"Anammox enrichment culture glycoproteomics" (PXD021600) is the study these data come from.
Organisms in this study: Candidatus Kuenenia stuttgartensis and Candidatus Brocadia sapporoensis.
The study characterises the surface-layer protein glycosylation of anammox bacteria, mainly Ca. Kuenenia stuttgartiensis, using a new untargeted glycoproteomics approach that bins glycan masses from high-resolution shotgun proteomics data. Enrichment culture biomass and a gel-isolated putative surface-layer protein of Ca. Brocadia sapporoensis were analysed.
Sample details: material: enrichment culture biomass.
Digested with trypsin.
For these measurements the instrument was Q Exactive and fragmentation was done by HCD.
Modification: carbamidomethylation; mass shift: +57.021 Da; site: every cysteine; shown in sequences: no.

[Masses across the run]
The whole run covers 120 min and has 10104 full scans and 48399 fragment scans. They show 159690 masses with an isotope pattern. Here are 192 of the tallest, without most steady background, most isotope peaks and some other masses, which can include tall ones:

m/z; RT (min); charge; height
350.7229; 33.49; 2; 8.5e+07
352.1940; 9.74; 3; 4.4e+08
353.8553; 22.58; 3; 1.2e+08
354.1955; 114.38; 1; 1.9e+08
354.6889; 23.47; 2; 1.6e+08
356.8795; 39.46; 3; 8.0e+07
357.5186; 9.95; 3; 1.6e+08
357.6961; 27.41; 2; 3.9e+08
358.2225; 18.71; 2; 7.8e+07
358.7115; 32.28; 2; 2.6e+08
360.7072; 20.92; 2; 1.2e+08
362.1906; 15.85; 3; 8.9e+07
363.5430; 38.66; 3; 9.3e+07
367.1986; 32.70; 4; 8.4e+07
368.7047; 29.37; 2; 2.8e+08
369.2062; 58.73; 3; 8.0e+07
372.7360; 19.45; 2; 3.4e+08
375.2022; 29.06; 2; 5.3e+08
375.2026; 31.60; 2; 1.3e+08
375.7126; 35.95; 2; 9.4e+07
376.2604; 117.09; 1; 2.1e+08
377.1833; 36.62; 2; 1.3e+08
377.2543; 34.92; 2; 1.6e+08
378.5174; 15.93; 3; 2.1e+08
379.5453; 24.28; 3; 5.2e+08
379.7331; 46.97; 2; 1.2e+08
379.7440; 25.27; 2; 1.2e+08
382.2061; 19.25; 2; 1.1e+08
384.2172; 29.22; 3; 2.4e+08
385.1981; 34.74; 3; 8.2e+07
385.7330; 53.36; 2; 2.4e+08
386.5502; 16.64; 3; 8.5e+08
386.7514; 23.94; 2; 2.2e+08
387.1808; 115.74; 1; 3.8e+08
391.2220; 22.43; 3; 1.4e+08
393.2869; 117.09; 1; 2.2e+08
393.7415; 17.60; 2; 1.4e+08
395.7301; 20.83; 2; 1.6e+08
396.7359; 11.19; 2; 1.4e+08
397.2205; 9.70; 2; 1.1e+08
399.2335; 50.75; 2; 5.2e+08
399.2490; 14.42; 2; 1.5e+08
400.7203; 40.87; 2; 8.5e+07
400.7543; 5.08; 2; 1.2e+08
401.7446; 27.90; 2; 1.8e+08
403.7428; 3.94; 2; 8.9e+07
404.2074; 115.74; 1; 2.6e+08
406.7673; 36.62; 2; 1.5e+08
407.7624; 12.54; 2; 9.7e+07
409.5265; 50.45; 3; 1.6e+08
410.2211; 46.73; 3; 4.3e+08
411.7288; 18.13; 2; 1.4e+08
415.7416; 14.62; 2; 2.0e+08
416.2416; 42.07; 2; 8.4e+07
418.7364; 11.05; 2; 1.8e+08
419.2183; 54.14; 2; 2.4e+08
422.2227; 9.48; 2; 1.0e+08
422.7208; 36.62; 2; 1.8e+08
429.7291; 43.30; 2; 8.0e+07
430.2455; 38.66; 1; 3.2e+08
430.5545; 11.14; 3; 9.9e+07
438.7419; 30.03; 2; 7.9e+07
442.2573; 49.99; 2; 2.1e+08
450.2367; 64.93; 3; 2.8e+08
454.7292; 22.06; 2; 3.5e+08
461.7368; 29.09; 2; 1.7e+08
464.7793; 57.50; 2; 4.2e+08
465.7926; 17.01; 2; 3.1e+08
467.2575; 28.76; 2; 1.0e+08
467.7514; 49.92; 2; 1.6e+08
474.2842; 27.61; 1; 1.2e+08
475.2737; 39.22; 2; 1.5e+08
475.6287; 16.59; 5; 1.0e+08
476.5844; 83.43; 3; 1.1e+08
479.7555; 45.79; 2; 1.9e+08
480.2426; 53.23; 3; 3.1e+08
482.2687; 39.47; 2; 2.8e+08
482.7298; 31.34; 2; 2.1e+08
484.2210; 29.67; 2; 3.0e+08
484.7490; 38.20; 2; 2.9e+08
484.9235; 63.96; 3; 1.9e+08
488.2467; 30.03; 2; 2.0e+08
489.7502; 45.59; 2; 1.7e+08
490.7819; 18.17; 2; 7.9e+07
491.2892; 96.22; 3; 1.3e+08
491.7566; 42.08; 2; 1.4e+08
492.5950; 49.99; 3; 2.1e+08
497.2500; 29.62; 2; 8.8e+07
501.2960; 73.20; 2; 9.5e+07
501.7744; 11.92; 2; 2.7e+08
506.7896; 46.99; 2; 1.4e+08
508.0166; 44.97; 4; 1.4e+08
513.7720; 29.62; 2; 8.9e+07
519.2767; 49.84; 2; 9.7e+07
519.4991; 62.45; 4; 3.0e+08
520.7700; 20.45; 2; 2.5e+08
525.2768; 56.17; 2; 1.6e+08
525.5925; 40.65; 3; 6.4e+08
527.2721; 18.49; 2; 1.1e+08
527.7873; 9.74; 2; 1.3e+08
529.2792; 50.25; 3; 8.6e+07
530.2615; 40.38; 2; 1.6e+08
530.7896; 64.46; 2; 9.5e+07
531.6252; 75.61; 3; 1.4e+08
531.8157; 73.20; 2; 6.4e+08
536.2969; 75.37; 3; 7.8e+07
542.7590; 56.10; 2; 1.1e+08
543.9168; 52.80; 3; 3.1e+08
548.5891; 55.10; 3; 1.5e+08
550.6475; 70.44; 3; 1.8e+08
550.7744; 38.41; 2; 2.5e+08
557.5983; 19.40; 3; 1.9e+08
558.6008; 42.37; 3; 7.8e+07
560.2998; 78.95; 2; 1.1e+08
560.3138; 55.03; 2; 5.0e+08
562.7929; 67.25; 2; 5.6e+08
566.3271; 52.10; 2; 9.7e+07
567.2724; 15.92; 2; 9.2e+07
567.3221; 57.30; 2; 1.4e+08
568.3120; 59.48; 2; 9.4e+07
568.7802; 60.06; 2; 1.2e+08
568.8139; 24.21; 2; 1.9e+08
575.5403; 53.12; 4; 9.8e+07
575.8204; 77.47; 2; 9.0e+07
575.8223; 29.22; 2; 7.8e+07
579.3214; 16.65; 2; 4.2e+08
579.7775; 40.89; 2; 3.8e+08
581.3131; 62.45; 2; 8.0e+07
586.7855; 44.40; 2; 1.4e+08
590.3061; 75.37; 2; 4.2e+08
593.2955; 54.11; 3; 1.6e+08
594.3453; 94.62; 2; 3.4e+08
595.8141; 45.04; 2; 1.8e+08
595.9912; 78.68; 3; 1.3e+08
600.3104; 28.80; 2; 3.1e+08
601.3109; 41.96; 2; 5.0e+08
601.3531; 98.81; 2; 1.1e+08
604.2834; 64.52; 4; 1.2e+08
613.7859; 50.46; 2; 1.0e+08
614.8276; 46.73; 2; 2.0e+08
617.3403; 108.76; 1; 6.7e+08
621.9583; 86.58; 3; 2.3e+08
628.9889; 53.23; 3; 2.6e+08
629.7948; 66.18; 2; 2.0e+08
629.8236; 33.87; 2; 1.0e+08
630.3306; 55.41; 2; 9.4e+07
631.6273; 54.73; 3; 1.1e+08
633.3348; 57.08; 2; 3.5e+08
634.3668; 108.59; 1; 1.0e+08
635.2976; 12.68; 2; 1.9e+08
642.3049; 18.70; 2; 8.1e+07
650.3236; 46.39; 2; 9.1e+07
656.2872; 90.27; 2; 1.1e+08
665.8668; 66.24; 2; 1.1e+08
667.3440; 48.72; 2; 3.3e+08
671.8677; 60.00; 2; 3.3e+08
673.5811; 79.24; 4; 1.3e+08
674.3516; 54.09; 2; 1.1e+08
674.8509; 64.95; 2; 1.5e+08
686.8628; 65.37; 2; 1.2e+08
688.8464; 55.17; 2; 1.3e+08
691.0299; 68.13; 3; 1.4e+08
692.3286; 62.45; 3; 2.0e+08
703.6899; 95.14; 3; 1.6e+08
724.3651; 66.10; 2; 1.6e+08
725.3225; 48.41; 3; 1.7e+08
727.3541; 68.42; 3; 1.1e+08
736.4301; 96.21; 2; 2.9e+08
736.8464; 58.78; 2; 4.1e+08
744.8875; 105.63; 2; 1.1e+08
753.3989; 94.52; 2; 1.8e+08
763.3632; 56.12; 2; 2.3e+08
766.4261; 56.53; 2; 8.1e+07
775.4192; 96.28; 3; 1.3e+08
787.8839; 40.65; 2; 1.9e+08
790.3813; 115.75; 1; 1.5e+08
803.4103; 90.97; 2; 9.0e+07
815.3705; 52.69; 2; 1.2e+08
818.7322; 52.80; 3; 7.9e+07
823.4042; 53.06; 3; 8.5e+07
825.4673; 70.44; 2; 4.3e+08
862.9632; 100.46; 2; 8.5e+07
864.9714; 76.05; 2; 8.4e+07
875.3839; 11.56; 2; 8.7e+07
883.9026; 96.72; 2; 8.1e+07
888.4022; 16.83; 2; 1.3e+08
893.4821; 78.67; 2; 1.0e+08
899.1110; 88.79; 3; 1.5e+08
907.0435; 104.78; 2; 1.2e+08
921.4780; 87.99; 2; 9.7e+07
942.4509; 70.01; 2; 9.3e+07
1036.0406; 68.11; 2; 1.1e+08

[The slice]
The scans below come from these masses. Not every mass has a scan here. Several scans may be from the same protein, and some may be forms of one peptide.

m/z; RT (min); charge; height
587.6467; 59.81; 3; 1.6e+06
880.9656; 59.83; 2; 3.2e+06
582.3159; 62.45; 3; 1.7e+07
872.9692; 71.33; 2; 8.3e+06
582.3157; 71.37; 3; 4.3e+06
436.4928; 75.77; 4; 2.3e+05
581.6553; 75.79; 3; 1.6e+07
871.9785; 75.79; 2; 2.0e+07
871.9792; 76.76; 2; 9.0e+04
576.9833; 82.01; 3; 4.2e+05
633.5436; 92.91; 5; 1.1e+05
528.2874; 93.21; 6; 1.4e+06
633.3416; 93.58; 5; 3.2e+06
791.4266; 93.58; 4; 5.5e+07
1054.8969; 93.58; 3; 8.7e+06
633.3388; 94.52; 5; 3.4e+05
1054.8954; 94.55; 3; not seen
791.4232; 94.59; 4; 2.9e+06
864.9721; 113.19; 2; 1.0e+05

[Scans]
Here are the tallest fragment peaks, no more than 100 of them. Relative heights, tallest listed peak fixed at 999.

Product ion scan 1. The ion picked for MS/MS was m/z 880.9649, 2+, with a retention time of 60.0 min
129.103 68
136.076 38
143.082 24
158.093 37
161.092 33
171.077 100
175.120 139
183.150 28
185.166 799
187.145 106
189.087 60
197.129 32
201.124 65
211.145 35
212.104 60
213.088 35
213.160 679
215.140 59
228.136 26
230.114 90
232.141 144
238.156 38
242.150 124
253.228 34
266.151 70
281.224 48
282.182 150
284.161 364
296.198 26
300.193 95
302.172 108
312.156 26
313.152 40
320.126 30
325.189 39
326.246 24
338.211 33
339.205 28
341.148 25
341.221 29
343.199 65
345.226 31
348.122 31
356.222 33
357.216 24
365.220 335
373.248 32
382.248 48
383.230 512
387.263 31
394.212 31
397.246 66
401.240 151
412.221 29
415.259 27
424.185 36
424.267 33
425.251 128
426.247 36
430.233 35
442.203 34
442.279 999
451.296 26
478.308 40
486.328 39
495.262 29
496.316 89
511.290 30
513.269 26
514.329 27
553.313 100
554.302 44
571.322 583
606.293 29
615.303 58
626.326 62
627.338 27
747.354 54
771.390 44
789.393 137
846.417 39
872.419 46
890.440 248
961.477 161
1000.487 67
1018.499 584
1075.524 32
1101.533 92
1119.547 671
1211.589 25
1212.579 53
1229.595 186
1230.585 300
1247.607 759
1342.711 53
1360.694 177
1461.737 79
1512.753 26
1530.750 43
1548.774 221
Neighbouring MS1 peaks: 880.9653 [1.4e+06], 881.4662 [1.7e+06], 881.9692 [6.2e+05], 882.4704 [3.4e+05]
Proposed peptide: VISTIQTGATW[Dioxidation]EPLGR
Confidence: strong, 90%
Ions assigned: y1-NH3 158.093, ST-CO internal 161.092, ST-H2O internal 171.077, y1 175.120, PL-CO internal 183.150, a2 185.166, TI-CO internal 187.145, ST internal 189.087, TI-H2O internal 197.129, IS internal 201.124, PL internal 211.145, QT-H2O internal 212.104, b2 213.160, TI internal 215.140, QT internal 230.114, y2 232.141, IQ internal 242.150, b3-H2O 282.182, IST-H2O internal 284.161, b3 300.193, IST internal 302.172, TW[Dioxidation] internal 320.126, TIQ-H2O internal 325.189, TIQ internal 343.199, y3 345.226, W[Dioxidation]E internal 348.122, a4 373.248, b4-H2O 383.230, b4 401.240, ISTI internal 415.259, y4-H2O 424.267, y4-NH3 425.251, STIQ internal 430.233, y4 442.279, a5 486.328, b5-H2O 496.316, b5 514.329, y5-H2O 553.313, y5 571.322, y11-H2O^2+ 615.303, y6 789.393, y7 890.440, y8 961.477, y9-H2O 1000.487, y9 1018.499, y10-H2O 1101.533, y10 1119.547, y11-H2O 1229.595, y11-NH3 1230.585, y11 1247.607, y12 1360.694, y13 1461.737, b14-NH3 1512.753, y14-H2O 1530.750, y14 1548.774

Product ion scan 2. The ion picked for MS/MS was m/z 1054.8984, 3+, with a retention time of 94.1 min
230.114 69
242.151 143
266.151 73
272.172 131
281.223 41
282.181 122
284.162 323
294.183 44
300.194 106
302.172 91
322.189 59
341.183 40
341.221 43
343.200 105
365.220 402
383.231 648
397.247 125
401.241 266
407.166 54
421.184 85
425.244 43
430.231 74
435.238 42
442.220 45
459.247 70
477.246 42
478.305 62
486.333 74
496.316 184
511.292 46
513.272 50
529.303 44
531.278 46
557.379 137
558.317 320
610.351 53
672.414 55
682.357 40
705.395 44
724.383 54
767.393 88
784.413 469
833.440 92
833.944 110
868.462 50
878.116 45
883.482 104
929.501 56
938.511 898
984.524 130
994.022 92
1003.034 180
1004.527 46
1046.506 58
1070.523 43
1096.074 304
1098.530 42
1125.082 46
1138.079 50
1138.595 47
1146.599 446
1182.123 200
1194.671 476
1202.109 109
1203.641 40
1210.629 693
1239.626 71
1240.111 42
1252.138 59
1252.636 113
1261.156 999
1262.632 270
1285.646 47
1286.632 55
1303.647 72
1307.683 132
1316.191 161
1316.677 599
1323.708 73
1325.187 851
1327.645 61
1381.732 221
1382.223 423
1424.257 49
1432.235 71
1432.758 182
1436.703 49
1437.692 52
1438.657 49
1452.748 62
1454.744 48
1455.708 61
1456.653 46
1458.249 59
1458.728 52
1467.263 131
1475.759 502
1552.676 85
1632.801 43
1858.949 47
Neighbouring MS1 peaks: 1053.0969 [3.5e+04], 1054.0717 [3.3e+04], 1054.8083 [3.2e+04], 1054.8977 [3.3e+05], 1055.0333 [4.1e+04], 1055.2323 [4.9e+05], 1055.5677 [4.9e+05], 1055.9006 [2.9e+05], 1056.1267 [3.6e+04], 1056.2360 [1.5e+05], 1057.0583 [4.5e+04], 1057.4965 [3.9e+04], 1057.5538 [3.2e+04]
Proposed peptide: VISTIQTGATWEPLGREEPLTVPEVHFR
Confidence: very strong, 99%
Ions assigned: QT internal 230.114, IQ internal 242.151, b3-H2O 282.181, IST-H2O internal 284.162, b3 300.194, IST internal 302.172, y2 322.189, TIQ internal 343.200, b4-H2O 383.231, b4 401.241, VPEV internal 425.244, STIQ internal 430.231, y3-NH3 442.220, y3 459.247, b5-H2O 496.316, y4 558.317, PLGREE internal 682.357, y6-NH3 767.393, y6 784.413, y14^2+ 833.440, y14^2+ 13C 833.944, y7 883.482, y16-H2O^2+ 929.501, y16^2+ 938.511, y8 984.524, y17-H2O^2+ 994.022, y17^2+ 1003.034, y18^2+ 1096.074, y19-NH3^2+ 1138.079, y19^2+ 1146.599, y20^2+ 1182.123, y10 1194.671, y21-NH3^2+ 1202.109, y21^2+ 1210.629, y22-H2O^2+ 1252.138, y22-NH3^2+ 1252.636, y22^2+ 1261.156, y23-H2O^2+ 1316.191, y23-NH3^2+ 1316.677, y11 1323.708, y23^2+ 1325.187, y24^2+ 1381.732, y24^2+ 13C 1382.223, y25^2+ 1432.235, y12 1452.748, y26-NH3^2+ 1467.263, y26^2+ 1475.759

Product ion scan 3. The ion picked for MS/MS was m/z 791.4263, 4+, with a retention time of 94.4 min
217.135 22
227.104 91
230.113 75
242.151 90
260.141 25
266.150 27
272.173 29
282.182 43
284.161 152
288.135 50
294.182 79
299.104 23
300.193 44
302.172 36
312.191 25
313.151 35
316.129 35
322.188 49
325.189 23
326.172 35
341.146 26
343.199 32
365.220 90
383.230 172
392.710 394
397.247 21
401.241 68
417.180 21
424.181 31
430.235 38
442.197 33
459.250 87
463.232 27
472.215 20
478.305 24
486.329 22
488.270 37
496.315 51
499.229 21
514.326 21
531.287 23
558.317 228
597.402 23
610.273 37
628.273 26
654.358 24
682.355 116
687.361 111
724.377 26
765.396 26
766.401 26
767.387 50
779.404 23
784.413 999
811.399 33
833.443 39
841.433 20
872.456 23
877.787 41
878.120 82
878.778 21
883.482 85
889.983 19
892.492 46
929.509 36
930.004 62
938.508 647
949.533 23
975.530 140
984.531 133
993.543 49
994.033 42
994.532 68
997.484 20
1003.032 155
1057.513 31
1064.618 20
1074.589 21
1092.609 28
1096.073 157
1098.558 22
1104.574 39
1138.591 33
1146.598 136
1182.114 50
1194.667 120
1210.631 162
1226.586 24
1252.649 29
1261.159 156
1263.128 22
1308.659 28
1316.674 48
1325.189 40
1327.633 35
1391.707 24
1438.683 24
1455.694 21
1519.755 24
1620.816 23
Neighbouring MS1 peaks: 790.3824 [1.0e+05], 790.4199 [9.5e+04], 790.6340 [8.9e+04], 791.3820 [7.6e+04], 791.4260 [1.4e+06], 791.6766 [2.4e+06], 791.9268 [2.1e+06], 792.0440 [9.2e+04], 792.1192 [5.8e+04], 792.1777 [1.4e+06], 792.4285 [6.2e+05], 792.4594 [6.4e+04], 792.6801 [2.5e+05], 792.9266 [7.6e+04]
Same neutral mass as scan 2, at another charge and at about the same time. The peaks in common include scan 2's y16^2+, y17^2+, y18^2+, y19^2+, y20^2+, y21^2+, y22^2+ and y23^2+.
Proposed peptide: VISTIQTGATWEPLGREEPLTVPEVHFR
Confidence: very strong, 99%
Ions assigned: EP internal 227.104, QT internal 230.113, IQ internal 242.151, TW-CO internal 260.141, b3-H2O 282.182, IST-H2O internal 284.161, TW internal 288.135, PLT-H2O internal 294.182, b3 300.193, IST internal 302.172, PLT internal 312.191, WE internal 316.129, y2 322.188, TIQ-H2O internal 325.189, VPE internal 326.172, TIQ internal 343.199, b4-H2O 383.230, y6^2+ 392.710, b4 401.241, TWE internal 417.180, STIQ internal 430.235, y3 459.250, PEVH internal 463.232, GREE internal 472.215, a5 486.329, b5-H2O 496.315, b5 514.326, y4 558.317, PLGREE internal 682.355, y5 687.361, y6-H2O 766.401, y6-NH3 767.387, y6 784.413, y14^2+ 833.443, y7 883.482, y15^2+ 889.983, y16-H2O^2+ 929.509, y16-NH3^2+ 930.004, y16^2+ 938.508, y8 984.531, y17-H2O^2+ 994.033, y17-H2O^2+ 13C 994.532, y17^2+ 1003.032, y18^2+ 1096.073, y19^2+ 1146.598, y20^2+ 1182.114, y10 1194.667, y21^2+ 1210.631, y22^2+ 1261.159, y23-NH3^2+ 1316.674, y23^2+ 1325.189

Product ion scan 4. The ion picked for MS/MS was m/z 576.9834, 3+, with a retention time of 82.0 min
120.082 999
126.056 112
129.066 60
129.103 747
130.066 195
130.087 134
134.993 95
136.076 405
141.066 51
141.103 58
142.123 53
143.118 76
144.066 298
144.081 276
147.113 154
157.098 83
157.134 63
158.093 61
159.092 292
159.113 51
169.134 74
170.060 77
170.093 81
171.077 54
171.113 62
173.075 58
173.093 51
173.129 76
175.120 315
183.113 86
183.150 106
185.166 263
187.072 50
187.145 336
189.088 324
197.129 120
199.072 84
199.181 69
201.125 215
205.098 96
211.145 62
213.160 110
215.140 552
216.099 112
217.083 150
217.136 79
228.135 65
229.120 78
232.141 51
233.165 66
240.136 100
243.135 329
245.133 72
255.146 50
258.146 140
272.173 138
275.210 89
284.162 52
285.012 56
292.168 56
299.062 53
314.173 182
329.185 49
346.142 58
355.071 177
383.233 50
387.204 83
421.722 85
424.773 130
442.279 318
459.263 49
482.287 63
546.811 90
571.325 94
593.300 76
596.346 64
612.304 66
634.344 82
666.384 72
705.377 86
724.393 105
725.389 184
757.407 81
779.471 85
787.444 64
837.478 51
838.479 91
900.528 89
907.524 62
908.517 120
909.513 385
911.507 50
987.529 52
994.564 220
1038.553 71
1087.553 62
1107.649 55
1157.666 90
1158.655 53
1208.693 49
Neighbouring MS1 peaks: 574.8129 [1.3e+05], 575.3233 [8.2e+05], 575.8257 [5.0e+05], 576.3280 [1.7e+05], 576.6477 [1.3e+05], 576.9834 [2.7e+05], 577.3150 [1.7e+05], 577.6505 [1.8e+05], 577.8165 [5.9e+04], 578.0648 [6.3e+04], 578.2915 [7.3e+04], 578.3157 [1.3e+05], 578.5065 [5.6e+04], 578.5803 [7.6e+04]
Against scan 1, this peptide measures about 31.99 Da lighter. The peaks in common include scan 1's b2, y1, y2, y4 and y5. Moved by the same mass: that scan's y6 to 757.407, y10 to 1087.553.
Proposed peptide: VISTIQTGATWEPLGR
Confidence: strong, 90%
Ions assigned: y1-NH3 158.093, imm W 159.092, y1 175.120, a2 185.166, b2 213.160, y2 232.141, b4-H2O 383.233, y4 442.279, y5 571.325, y6 757.407, y10 1087.553
Probable second peptide in the scan: DTFGVTISQIDLYKK, 3+, precursor 576.65. Ions: y1 147.113, b2 217.083, y2 275.210, y5 666.384, y6 779.471, y7 907.524, y8 994.564, y9 1107.649, y10 1208.693

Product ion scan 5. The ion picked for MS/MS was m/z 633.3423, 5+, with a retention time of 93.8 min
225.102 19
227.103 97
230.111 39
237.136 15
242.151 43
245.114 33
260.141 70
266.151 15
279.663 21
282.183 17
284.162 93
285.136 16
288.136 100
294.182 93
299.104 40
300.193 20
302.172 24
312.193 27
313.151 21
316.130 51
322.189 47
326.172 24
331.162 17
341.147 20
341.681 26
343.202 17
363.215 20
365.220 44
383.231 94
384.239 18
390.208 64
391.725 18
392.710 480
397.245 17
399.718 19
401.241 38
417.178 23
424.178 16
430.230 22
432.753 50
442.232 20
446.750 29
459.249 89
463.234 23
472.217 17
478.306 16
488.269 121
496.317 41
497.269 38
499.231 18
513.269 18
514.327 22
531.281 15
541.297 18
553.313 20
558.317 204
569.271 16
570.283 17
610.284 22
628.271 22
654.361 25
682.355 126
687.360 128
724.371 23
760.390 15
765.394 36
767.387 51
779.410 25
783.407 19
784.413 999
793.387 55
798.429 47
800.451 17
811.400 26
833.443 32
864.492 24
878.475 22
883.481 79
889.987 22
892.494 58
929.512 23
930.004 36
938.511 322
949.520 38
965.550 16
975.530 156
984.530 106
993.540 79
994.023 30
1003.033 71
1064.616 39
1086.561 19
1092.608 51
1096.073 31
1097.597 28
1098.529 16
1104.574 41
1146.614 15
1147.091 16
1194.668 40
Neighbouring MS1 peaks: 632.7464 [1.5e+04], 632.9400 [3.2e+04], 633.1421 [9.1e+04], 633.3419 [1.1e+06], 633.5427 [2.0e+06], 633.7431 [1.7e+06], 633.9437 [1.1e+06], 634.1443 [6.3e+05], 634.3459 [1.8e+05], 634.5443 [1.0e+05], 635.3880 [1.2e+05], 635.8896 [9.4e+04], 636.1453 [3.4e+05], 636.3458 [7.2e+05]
The same neutral mass as scan 3, in a different charge state. Shared peaks include that scan's y7, y8, y10, y14^2+, y15^2+, y16^2+, y17^2+ and y18^2+.
Proposed peptide: VISTIQTGATWEPLGREEPLTVPEVHFR
Confidence: very strong, 99%
Ions assigned: EP internal 227.103, VH internal 237.136, IQ internal 242.151, TW-CO internal 260.141, y4^2+ 279.663, b3-H2O 282.183, IST-H2O internal 284.162, HF internal 285.136, TW internal 288.136, PLT-H2O internal 294.182, b3 300.193, IST internal 302.172, PLT internal 312.193, WE internal 316.130, y2 322.189, VPE internal 326.172, TGAT internal 331.162, TIQ internal 343.202, b4-H2O 383.231, y6^2+ 392.710, b4 401.241, TWE internal 417.178, STIQ internal 430.230, y3 459.249, PEVH internal 463.234, GREE internal 472.217, b5-H2O 496.317, b5 514.327, PLGRE internal 553.313, y4 558.317, PLGREE internal 682.355, y5 687.360, y6-NH3 767.387, y6 784.413, b8 800.451, y14^2+ 833.443, y7 883.481, y15^2+ 889.987, y16-H2O^2+ 929.512, y16-NH3^2+ 930.004, y16^2+ 938.511, y8 984.530, y17-H2O^2+ 994.023, y17^2+ 1003.033, y18^2+ 1096.073, y10 1194.668

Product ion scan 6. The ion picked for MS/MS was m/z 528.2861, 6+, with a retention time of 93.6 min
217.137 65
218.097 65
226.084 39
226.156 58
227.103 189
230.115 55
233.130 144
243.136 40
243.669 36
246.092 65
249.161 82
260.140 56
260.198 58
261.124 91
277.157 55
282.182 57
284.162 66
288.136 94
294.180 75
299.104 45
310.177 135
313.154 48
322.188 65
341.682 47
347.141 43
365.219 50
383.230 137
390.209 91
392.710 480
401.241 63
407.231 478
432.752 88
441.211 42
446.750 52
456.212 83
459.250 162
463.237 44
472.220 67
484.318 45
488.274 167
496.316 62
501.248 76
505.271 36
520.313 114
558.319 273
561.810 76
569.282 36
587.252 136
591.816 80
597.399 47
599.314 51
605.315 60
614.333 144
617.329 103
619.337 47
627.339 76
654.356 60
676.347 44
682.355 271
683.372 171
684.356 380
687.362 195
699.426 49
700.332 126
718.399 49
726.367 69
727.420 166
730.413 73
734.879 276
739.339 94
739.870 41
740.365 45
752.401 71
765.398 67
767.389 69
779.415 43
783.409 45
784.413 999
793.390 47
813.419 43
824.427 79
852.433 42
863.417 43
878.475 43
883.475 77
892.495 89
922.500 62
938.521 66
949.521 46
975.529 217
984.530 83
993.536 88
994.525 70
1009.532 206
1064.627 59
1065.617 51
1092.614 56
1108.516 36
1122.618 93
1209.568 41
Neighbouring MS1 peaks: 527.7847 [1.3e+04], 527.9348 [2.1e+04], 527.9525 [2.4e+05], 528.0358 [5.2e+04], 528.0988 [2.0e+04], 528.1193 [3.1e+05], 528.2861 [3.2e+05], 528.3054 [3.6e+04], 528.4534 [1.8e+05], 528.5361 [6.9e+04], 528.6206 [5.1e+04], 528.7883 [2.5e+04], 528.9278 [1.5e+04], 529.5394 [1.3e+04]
Proposed peptide: VISTIQTGATWEPLGREEPLTVPEVHFR as its M+2 isotope
Confidence: strong, 90%
Ions assigned: TGA internal 230.115, b3-H2O 282.182, y2 322.188, b4-H2O 383.230, y6^2+ 392.710, b4 401.241, y3 459.250, GREE internal 472.220, b5-H2O 496.316, y4 558.319, PLGREE internal 682.355, y5 687.362, y6-NH3 767.389, y6 784.413, y7 883.475, y16^2+ 938.521, y8 984.530, y17-NH3^2+ 994.525

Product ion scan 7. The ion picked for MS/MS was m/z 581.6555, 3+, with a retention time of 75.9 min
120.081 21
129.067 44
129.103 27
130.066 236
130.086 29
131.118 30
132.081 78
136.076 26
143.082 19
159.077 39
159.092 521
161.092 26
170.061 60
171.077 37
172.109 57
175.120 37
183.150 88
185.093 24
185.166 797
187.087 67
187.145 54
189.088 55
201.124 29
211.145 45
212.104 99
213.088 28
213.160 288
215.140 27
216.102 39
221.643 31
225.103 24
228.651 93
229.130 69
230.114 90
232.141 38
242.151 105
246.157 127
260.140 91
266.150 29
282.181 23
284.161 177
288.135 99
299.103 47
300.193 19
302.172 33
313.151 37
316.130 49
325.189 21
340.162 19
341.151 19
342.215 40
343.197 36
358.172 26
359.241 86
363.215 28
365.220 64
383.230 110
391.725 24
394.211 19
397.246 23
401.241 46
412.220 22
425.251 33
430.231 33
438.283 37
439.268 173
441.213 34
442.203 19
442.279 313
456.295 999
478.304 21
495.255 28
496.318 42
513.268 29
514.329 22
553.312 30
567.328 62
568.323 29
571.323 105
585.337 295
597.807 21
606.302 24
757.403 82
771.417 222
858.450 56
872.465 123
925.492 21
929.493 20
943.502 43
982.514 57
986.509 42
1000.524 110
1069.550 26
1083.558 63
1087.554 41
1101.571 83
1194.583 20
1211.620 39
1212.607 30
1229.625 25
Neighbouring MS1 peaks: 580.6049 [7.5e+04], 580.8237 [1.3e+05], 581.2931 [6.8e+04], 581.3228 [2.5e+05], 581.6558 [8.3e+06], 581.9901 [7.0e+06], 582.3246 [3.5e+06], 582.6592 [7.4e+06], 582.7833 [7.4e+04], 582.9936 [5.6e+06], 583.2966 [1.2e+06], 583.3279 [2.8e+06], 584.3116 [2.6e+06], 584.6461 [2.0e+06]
Relative to scan 4, the neutral mass is about 14.02 Da heavier. The peaks in common include scan 4's b2. Shifted by that mass: scan 4's y2 to 246.157, y4 to 456.295, y5 to 585.337, y6 to 771.417, y10 to 1101.571.
Proposed peptide: VISTIQTGATWEPLGR[Methyl]
Confidence: strong, 85%
Ions assigned: GA internal 129.067, TG internal 159.077, imm W 159.092, ST-CO internal 161.092, ST-H2O internal 171.077, y1-NH3 172.109, PL-CO internal 183.150, a2 185.166, TI-CO internal 187.145, ST internal 189.088, IS internal 201.124, PL internal 211.145, QT-H2O internal 212.104, b2 213.160, TI internal 215.140, y4^2+ 228.651, y2-NH3 229.130, QT internal 230.114, IQ internal 242.151, y2 246.157, TW-CO internal 260.140, b3-H2O 282.181, IST-H2O internal 284.161, TW internal 288.135, b3 300.193, IST internal 302.172, WE internal 316.130, TIQ-H2O internal 325.189, y3-NH3 342.215, TIQ internal 343.197, QTGA internal 358.172, y3 359.241, b4-H2O 383.230, b4 401.241, STIQ internal 430.231, y4-H2O 438.283, y4-NH3 439.268, y4 456.295, b5-H2O 496.318, b5 514.329, y5-H2O 567.328, y5 585.337, y6 771.417, y7 872.465, y8-H2O 925.492, y8 943.502, y9-H2O 982.514, y9 1000.524, y10-H2O 1083.558, y10 1101.571, y11-H2O 1211.620, y11-NH3 1212.607, y11 1229.625

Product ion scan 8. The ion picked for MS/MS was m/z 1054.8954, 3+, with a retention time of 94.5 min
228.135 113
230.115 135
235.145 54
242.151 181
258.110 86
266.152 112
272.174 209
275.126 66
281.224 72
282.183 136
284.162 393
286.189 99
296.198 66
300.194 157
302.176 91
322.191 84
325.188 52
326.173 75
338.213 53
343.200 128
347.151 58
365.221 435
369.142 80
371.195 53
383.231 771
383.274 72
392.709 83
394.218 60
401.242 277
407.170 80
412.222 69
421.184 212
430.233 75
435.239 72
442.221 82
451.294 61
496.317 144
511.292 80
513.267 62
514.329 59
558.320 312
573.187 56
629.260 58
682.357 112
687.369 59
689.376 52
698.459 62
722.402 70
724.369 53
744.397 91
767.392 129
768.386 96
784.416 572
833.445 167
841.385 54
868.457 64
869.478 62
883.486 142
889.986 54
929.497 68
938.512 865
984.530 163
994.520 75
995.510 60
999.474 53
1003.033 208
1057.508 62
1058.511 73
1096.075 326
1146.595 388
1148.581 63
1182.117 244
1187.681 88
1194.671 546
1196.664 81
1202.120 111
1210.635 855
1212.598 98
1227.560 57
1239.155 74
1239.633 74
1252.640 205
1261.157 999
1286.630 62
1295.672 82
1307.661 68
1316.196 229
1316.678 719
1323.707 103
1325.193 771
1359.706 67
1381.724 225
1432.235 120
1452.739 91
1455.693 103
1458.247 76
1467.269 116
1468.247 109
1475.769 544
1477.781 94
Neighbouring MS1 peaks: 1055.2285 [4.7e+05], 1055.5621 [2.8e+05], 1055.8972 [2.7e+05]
Same precursor as scan 2 and at about the same time. Recurring here: scan 2's y19^2+, y20^2+, y21^2+, y22^2+, y23^2+, y24^2+, y25^2+ and y26^2+.
Proposed peptide: VISTIQTGATWEPLGREEPLTVPEVHFR
Confidence: very strong, 99%
Ions assigned: QT internal 230.115, IQ internal 242.151, b3-H2O 282.183, b3 300.194, y2 322.191, TIQ-H2O internal 325.188, VPE internal 326.173, TIQ internal 343.200, b4-H2O 383.231, y6^2+ 392.709, b4 401.242, STIQ internal 430.233, y3-NH3 442.221, b5-H2O 496.317, b5 514.329, y4 558.320, PLGREE internal 682.357, y5 687.369, y6-NH3 767.392, y6 784.416, y14^2+ 833.445, y7 883.486, y15^2+ 889.986, y16-H2O^2+ 929.497, y16^2+ 938.512, y8 984.530, y17-NH3^2+ 994.520, y17^2+ 1003.033, y18^2+ 1096.075, y19^2+ 1146.595, y20^2+ 1182.117, y10 1194.671, y21-NH3^2+ 1202.120, y21^2+ 1210.635, y22-NH3^2+ 1252.640, y22^2+ 1261.157, y23-H2O^2+ 1316.196, y23-NH3^2+ 1316.678, y11 1323.707, y23^2+ 1325.193, y24^2+ 1381.724, y25^2+ 1432.235, y12 1452.739, y26-NH3^2+ 1467.269, y26^2+ 1475.769

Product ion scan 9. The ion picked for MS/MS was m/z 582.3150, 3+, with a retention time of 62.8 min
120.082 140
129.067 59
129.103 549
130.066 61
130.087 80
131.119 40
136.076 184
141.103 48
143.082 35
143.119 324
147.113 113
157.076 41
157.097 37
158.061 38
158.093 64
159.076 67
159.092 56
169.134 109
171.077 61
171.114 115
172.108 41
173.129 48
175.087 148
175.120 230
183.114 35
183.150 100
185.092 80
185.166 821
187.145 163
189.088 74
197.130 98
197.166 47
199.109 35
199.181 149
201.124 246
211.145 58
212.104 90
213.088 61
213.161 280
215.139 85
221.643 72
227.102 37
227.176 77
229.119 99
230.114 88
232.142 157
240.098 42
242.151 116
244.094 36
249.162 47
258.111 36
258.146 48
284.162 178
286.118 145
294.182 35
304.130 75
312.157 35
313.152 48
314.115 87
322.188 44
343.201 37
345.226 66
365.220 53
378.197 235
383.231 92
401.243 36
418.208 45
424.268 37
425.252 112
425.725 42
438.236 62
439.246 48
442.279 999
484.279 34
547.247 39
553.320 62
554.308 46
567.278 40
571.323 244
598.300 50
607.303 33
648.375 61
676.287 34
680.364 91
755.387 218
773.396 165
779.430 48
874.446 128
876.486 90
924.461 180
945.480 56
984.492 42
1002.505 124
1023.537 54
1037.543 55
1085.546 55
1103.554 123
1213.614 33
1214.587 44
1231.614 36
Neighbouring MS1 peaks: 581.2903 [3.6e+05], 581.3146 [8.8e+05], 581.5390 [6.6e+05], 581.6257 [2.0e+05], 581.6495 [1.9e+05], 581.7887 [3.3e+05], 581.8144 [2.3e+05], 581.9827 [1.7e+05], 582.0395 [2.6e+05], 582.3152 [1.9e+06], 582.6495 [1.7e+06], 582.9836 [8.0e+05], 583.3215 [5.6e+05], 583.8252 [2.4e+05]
Compared with scan 4, this peptide measures about 15.99 Da heavier. Recurring here: that scan's b2, y1, y2, y4 and y5. Shifted by that mass: scan 4's y6 to 773.396, y10 to 1103.554.
Proposed peptide: VISTIQTGATW[Oxidation]EPLGR
Confidence: strong, 90%
Ions assigned: GA internal 129.067, LG-CO internal 143.119, y1-NH3 158.093, TG internal 159.076, imm W 159.092, ST-H2O internal 171.077, LG internal 171.114, IS-CO internal 173.129, y1 175.120, IS-H2O internal 183.114, PL-CO internal 183.150, a2 185.166, TI-CO internal 187.145, ST internal 189.088, TI-H2O internal 197.130, EP-CO internal 199.109, IS internal 201.124, PL internal 211.145, QT-H2O internal 212.104, b2 213.161, TI internal 215.139, y4^2+ 221.643, EP internal 227.102, QT internal 230.114, y2 232.142, IQ internal 242.151, TW[Oxidation]-H2O internal 286.118, TW[Oxidation] internal 304.130, TIQ internal 343.201, y3 345.226, y6-H2O^2+ 378.197, b4-H2O 383.231, b4 401.243, y4-H2O 424.268, y4-NH3 425.252, y4 442.279, y5 571.323, y11-H2O^2+ 607.303, y6-H2O 755.387, y6 773.396, y7 874.446, y8 945.480, y9-H2O 984.492, y9 1002.505, y10-H2O 1085.546, y10 1103.554, y11-NH3 1214.587, y11 1231.614

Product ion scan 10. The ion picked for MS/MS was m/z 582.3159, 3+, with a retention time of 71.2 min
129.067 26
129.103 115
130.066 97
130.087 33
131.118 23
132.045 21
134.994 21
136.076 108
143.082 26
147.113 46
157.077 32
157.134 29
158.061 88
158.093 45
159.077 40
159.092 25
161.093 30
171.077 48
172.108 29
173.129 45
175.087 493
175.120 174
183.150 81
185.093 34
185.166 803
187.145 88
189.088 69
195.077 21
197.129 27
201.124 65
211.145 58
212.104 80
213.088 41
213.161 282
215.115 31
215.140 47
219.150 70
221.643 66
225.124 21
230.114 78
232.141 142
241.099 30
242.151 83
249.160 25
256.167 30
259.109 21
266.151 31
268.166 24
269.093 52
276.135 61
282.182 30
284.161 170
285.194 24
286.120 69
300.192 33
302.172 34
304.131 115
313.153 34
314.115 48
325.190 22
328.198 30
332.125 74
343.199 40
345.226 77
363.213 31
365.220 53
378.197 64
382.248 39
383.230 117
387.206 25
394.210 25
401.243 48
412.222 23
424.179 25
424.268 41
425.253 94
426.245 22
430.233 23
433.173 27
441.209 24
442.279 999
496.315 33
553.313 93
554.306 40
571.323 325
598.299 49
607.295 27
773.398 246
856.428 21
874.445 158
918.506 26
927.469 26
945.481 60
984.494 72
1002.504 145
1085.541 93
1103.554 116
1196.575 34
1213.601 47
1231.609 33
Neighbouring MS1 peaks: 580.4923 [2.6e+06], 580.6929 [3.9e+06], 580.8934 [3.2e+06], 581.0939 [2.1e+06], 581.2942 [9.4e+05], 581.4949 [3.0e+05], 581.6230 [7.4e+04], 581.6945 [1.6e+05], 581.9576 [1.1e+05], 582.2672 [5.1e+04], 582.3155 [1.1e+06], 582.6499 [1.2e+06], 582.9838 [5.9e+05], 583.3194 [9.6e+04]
The same precursor as scan 9, but 8 min later. Recurring here: scan 9's y4^2+, y5, y6, y7, y8, y9, y10 and y11.
Proposed peptide: VISTIQTGATW[Oxidation]EPLGR
Confidence: strong, 90%
Ions assigned: GA internal 129.067, y1-NH3 158.093, TG internal 159.077, imm W 159.092, ST-CO internal 161.093, ST-H2O internal 171.077, IS-CO internal 173.129, y1 175.120, PL-CO internal 183.150, a2 185.166, TI-CO internal 187.145, ST internal 189.088, TI-H2O internal 197.129, IS internal 201.124, PL internal 211.145, QT-H2O internal 212.104, b2 213.161, y2-NH3 215.115, TI internal 215.140, y4^2+ 221.643, QT internal 230.114, y2 232.141, IQ internal 242.151, PLG internal 268.166, TW[Oxidation]-CO internal 276.135, b3-H2O 282.182, IST-H2O internal 284.161, TW[Oxidation]-H2O internal 286.120, b3 300.192, IST internal 302.172, TW[Oxidation] internal 304.131, W[Oxidation]E-H2O internal 314.115, TIQ-H2O internal 325.190, y3-NH3 328.198, W[Oxidation]E internal 332.125, TIQ internal 343.199, y3 345.226, y6-H2O^2+ 378.197, b4-H2O 383.230, y6^2+ 387.206, b4 401.243, y4-H2O 424.268, y4-NH3 425.253, STIQ internal 430.233, TW[Oxidation]E internal 433.173, y4 442.279, b5-H2O 496.315, y5-H2O 553.313, y5 571.323, y6 773.398, y7-H2O 856.428, y7 874.445, y8-H2O 927.469, y8 945.481, y9-H2O 984.494, y9 1002.504, y10-H2O 1085.541, y10 1103.554, y11-H2O 1213.601, y11 1231.609

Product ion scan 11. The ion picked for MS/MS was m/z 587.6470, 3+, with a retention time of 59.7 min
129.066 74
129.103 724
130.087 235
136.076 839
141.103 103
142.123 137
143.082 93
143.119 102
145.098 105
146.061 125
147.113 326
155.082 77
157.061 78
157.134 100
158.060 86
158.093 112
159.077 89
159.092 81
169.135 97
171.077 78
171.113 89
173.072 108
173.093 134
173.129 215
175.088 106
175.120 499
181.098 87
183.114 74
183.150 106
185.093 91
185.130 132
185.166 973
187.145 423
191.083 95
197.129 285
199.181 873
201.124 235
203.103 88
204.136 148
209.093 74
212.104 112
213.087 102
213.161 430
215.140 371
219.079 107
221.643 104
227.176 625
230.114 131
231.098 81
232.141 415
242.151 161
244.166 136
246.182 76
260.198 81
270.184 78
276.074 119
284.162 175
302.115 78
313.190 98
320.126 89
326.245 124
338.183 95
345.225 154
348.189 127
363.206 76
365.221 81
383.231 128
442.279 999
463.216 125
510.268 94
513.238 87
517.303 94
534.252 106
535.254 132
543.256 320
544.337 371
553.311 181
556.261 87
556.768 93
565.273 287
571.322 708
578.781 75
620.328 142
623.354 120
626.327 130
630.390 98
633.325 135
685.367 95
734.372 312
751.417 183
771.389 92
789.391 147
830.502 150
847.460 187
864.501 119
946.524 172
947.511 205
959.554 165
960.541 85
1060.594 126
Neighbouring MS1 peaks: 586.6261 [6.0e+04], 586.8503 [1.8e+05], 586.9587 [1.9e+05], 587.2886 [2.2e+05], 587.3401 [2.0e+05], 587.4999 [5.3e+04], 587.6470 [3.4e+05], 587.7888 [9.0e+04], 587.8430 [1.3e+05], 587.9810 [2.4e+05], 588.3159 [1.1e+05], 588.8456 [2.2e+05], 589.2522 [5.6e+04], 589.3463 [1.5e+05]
Proposed peptide: VISTIQTGATW[Dioxidation]EPLGR
Confidence: weak, 40%
Ions assigned: y1-NH3 158.093, imm W 159.092, y1 175.120, a2 185.166, TGA-H2O internal 212.104, b2 213.161, y4^2+ 221.643, TGA internal 230.114, y2 232.141, y3 345.225, b4-H2O 383.231, y4 442.279, y5-H2O 553.311, y5 571.322, y6-H2O 771.389, y6 789.391

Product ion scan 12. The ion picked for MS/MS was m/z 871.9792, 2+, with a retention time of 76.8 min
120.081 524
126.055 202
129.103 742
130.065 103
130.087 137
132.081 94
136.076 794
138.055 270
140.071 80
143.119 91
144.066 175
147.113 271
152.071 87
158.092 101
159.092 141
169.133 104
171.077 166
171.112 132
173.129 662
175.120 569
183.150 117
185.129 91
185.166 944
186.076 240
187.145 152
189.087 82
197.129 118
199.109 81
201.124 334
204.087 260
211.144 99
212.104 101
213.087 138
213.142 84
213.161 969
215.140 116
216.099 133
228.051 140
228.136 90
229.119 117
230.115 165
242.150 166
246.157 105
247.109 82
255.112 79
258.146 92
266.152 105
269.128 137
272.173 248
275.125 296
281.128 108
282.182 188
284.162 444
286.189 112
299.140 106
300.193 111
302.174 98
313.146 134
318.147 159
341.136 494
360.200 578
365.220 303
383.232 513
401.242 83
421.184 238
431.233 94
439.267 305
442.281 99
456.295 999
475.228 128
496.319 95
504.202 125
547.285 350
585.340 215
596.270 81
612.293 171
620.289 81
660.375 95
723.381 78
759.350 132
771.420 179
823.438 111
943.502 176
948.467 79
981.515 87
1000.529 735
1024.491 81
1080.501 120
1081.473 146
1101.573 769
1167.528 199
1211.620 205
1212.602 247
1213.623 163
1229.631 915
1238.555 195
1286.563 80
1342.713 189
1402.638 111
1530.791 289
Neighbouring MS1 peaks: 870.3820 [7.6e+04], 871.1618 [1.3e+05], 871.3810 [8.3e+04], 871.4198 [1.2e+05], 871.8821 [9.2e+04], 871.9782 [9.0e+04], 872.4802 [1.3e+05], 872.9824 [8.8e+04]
Proposed peptide: VISTIQTGATWEPLGR[Methyl]
Confidence: weak, 45%
Ions assigned: imm W 159.092, a2 185.166, TGA-H2O internal 212.104, b2 213.161, TGA internal 230.115, y2 246.157, b3-H2O 282.182, IST-H2O internal 284.162, b3 300.193, IST internal 302.174, b4-H2O 383.232, b4 401.242, y4-NH3 439.267, y4 456.295, b5-H2O 496.319, y5 585.340, y6 771.420, y8 943.502, y9 1000.529, y10 1101.573, y11-H2O 1211.620, y11-NH3 1212.602, y11 1229.631, y12 1342.713, y14 1530.791

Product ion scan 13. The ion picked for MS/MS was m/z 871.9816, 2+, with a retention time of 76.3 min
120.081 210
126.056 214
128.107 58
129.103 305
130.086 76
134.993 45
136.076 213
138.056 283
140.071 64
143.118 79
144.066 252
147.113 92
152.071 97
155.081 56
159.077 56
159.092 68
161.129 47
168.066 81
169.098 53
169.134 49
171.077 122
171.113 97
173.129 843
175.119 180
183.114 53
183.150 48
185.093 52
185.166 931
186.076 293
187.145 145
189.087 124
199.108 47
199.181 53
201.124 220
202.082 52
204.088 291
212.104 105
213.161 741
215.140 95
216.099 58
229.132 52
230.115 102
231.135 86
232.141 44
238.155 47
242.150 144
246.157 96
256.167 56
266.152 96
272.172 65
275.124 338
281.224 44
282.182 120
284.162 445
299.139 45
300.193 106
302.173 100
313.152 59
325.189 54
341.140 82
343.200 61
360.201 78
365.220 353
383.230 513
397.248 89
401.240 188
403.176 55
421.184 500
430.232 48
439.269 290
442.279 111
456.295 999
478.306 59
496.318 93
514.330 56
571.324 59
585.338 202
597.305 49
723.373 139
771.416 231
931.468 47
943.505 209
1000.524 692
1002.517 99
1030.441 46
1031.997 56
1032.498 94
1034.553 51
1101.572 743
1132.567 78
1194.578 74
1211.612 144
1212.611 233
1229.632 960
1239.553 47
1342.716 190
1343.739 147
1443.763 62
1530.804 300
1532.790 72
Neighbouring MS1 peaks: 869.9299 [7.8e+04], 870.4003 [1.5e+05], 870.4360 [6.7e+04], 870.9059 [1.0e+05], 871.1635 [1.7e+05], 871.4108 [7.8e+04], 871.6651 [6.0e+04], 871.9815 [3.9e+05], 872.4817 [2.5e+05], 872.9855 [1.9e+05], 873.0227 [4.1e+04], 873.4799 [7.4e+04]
Proposed peptide: no confident match

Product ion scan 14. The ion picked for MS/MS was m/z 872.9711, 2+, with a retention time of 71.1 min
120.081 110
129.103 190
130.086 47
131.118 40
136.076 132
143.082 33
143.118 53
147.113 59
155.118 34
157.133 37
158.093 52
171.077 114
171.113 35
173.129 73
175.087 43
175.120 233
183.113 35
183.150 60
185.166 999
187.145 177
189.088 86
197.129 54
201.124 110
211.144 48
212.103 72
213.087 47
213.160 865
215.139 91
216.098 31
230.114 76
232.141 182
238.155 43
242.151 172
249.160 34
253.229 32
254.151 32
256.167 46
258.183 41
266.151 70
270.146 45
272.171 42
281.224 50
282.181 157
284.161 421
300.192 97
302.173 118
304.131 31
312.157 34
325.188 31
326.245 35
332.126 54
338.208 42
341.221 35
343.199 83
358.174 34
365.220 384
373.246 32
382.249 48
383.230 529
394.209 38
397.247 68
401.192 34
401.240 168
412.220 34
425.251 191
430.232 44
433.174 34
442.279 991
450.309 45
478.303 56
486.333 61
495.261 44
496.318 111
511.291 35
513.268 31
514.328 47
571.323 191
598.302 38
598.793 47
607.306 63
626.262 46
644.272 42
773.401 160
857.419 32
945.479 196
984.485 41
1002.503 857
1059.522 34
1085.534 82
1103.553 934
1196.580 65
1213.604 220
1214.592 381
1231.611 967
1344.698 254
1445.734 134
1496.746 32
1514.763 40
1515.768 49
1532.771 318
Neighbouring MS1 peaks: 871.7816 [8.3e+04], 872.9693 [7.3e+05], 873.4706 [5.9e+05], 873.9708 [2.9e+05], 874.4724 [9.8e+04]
Same neutral mass as scan 10, at another charge and at about the same time. The peaks in common include that scan's y2, y4, y5, y6, y8, y9, y10 and y11.
Proposed peptide: VISTIQTGATW[Oxidation]EPLGR
Confidence: strong, 90%
Ions assigned: LG-CO internal 143.118, y1-NH3 158.093, ST-H2O internal 171.077, LG internal 171.113, IS-CO internal 173.129, y1 175.120, IS-H2O internal 183.113, PL-CO internal 183.150, a2 185.166, TI-CO internal 187.145, ST internal 189.088, TI-H2O internal 197.129, IS internal 201.124, PL internal 211.144, QT-H2O internal 212.103, b2 213.160, TI internal 215.139, QT internal 230.114, y2 232.141, IQ internal 242.151, b3-H2O 282.181, IST-H2O internal 284.161, b3 300.192, IST internal 302.173, TW[Oxidation] internal 304.131, TIQ-H2O internal 325.188, W[Oxidation]E internal 332.126, TIQ internal 343.199, QTGA internal 358.174, a4 373.246, b4-H2O 383.230, b4 401.240, y4-NH3 425.251, STIQ internal 430.232, TW[Oxidation]E internal 433.174, y4 442.279, a5 486.333, b5-H2O 496.318, b5 514.328, y5 571.323, y11-H2O^2+ 607.306, y6 773.401, y7-NH3 857.419, y8 945.479, y9-H2O 984.485, y9 1002.503, y10-H2O 1085.534, y10 1103.553, y11-H2O 1213.604, y11-NH3 1214.592, y11 1231.611, y12 1344.698, y13 1445.734, y14-H2O 1514.763, y14-H2O 13C 1515.768, y14 1532.771

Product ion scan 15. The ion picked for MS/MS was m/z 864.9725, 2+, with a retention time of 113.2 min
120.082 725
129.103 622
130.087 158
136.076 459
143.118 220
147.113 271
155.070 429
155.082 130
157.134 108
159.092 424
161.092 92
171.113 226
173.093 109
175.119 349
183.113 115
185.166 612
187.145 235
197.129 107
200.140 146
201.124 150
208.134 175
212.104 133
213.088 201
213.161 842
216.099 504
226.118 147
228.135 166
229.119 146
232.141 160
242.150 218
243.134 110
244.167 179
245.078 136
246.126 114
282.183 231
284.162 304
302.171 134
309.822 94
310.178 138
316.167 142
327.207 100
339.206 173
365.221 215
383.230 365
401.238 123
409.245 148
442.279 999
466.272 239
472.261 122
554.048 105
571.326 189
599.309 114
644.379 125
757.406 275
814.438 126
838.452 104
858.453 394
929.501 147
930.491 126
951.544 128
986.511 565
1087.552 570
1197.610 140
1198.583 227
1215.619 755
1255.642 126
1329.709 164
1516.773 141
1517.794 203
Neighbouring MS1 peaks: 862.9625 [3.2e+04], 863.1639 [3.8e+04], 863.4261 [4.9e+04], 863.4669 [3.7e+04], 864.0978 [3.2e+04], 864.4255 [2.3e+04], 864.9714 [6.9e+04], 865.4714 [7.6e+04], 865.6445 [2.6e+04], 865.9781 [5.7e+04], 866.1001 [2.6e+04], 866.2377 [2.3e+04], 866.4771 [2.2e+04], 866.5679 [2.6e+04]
Same neutral mass as scan 4, in a different charge state, but 31 min later. The peaks in common include that scan's b2, y1, y2, y4, y5, y6 and y10.
Proposed peptide: VISTIQTGATWEPLGR
Confidence: very strong, 99%
Ions assigned: LG-CO internal 143.118, AT-H2O internal 155.082, imm W 159.092, LG internal 171.113, AT internal 173.093, y1 175.119, IS-H2O internal 183.113, a2 185.166, IS internal 201.124, b2 213.161, y2 232.141, IQ internal 242.150, b3-H2O 282.183, IST-H2O internal 284.162, IST internal 302.171, b4-H2O 383.230, b4 401.238, y4 442.279, y5 571.326, y11-H2O^2+ 599.309, y6 757.406, y7 858.453, y8 929.501, y9 986.511, y10 1087.552, y11-H2O 1197.610, y11-NH3 1198.583, y11 1215.619, y14 1516.773

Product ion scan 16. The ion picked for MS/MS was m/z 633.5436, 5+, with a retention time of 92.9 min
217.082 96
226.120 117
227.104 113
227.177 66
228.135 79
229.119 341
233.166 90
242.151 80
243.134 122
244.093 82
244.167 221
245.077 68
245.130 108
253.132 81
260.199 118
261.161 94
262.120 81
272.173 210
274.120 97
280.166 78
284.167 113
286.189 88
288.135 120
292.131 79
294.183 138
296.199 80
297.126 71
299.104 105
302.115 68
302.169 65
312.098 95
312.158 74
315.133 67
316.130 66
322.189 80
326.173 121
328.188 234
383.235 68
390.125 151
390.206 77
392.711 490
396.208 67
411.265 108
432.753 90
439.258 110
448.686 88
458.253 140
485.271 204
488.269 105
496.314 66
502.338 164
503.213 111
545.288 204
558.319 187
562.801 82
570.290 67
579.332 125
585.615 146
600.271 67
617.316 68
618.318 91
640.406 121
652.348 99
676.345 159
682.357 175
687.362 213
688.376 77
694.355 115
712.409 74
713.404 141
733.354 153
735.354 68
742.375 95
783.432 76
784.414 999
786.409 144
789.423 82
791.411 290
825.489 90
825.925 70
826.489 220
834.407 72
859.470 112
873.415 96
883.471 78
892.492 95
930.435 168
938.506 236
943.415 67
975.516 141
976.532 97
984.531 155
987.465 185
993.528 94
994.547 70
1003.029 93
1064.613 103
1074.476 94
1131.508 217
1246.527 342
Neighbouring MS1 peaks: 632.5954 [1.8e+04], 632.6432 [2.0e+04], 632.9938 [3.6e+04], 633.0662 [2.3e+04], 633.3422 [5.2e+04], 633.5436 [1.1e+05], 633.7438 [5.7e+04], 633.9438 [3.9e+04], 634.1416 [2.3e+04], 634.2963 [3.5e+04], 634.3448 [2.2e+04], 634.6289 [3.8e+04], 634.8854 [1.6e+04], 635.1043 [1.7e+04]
Proposed peptide: VISTIQTGATWEPLGREEPLTVPEVHFR as its M+1 isotope
Confidence: strong, 90%
Ions assigned: y2 322.189, VPE internal 326.173, b4-H2O 383.235, y6^2+ 392.711, PLTV internal 411.265, b5-H2O 496.314, y4 558.319, PLGREE internal 682.357, y5 687.362, b8-NH3 783.432, y6 784.414, y7 883.471, y16^2+ 938.506, y8 984.531, y17^2+ 1003.029

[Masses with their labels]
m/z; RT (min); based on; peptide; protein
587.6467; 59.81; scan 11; VISTIQTGATW[Dioxidation]EPLGR (only a guess); kuste2860, if the peptide is right
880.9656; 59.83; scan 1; VISTIQTGATW[Dioxidation]EPLGR; kuste2860
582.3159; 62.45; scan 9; VISTIQTGATW[Oxidation]EPLGR; kuste2860
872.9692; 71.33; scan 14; VISTIQTGATW[Oxidation]EPLGR; kuste2860
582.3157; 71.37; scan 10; VISTIQTGATW[Oxidation]EPLGR; kuste2860
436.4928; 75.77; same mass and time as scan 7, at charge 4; VISTIQTGATWEPLGR[Methyl]; kuste2860
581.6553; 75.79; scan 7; VISTIQTGATWEPLGR[Methyl]; kuste2860
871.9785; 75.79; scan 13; unlabelled; -
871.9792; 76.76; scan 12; VISTIQTGATWEPLGR[Methyl] (only a guess); kuste2860, if the peptide is right
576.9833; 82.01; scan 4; VISTIQTGATWEPLGR; kuste2860
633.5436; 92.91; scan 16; VISTIQTGATWEPLGREEPLTVPEVHFR as its M+1 isotope; kuste2860
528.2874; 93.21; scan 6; VISTIQTGATWEPLGREEPLTVPEVHFR as its M+2 isotope; kuste2860
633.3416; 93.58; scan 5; VISTIQTGATWEPLGREEPLTVPEVHFR; kuste2860
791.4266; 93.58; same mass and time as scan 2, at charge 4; VISTIQTGATWEPLGREEPLTVPEVHFR; kuste2860
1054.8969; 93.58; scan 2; VISTIQTGATWEPLGREEPLTVPEVHFR; kuste2860
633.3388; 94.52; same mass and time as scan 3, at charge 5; VISTIQTGATWEPLGREEPLTVPEVHFR; kuste2860
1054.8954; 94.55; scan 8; VISTIQTGATWEPLGREEPLTVPEVHFR; kuste2860
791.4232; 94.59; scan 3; VISTIQTGATWEPLGREEPLTVPEVHFR; kuste2860
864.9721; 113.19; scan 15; VISTIQTGATWEPLGR; kuste2860

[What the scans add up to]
- Scans 1, 2, 3, 4, 5, 6, 7, 8, 9, 10, 14, 15 and 16: 2 peptides of Hydrazine synthase subunit gamma (kuste2860, Q1Q0T3, Kuenenia stuttgartiensis). These scans cover residues 44-71 of its 353 residues. Scans 11 and 12 may belong here too.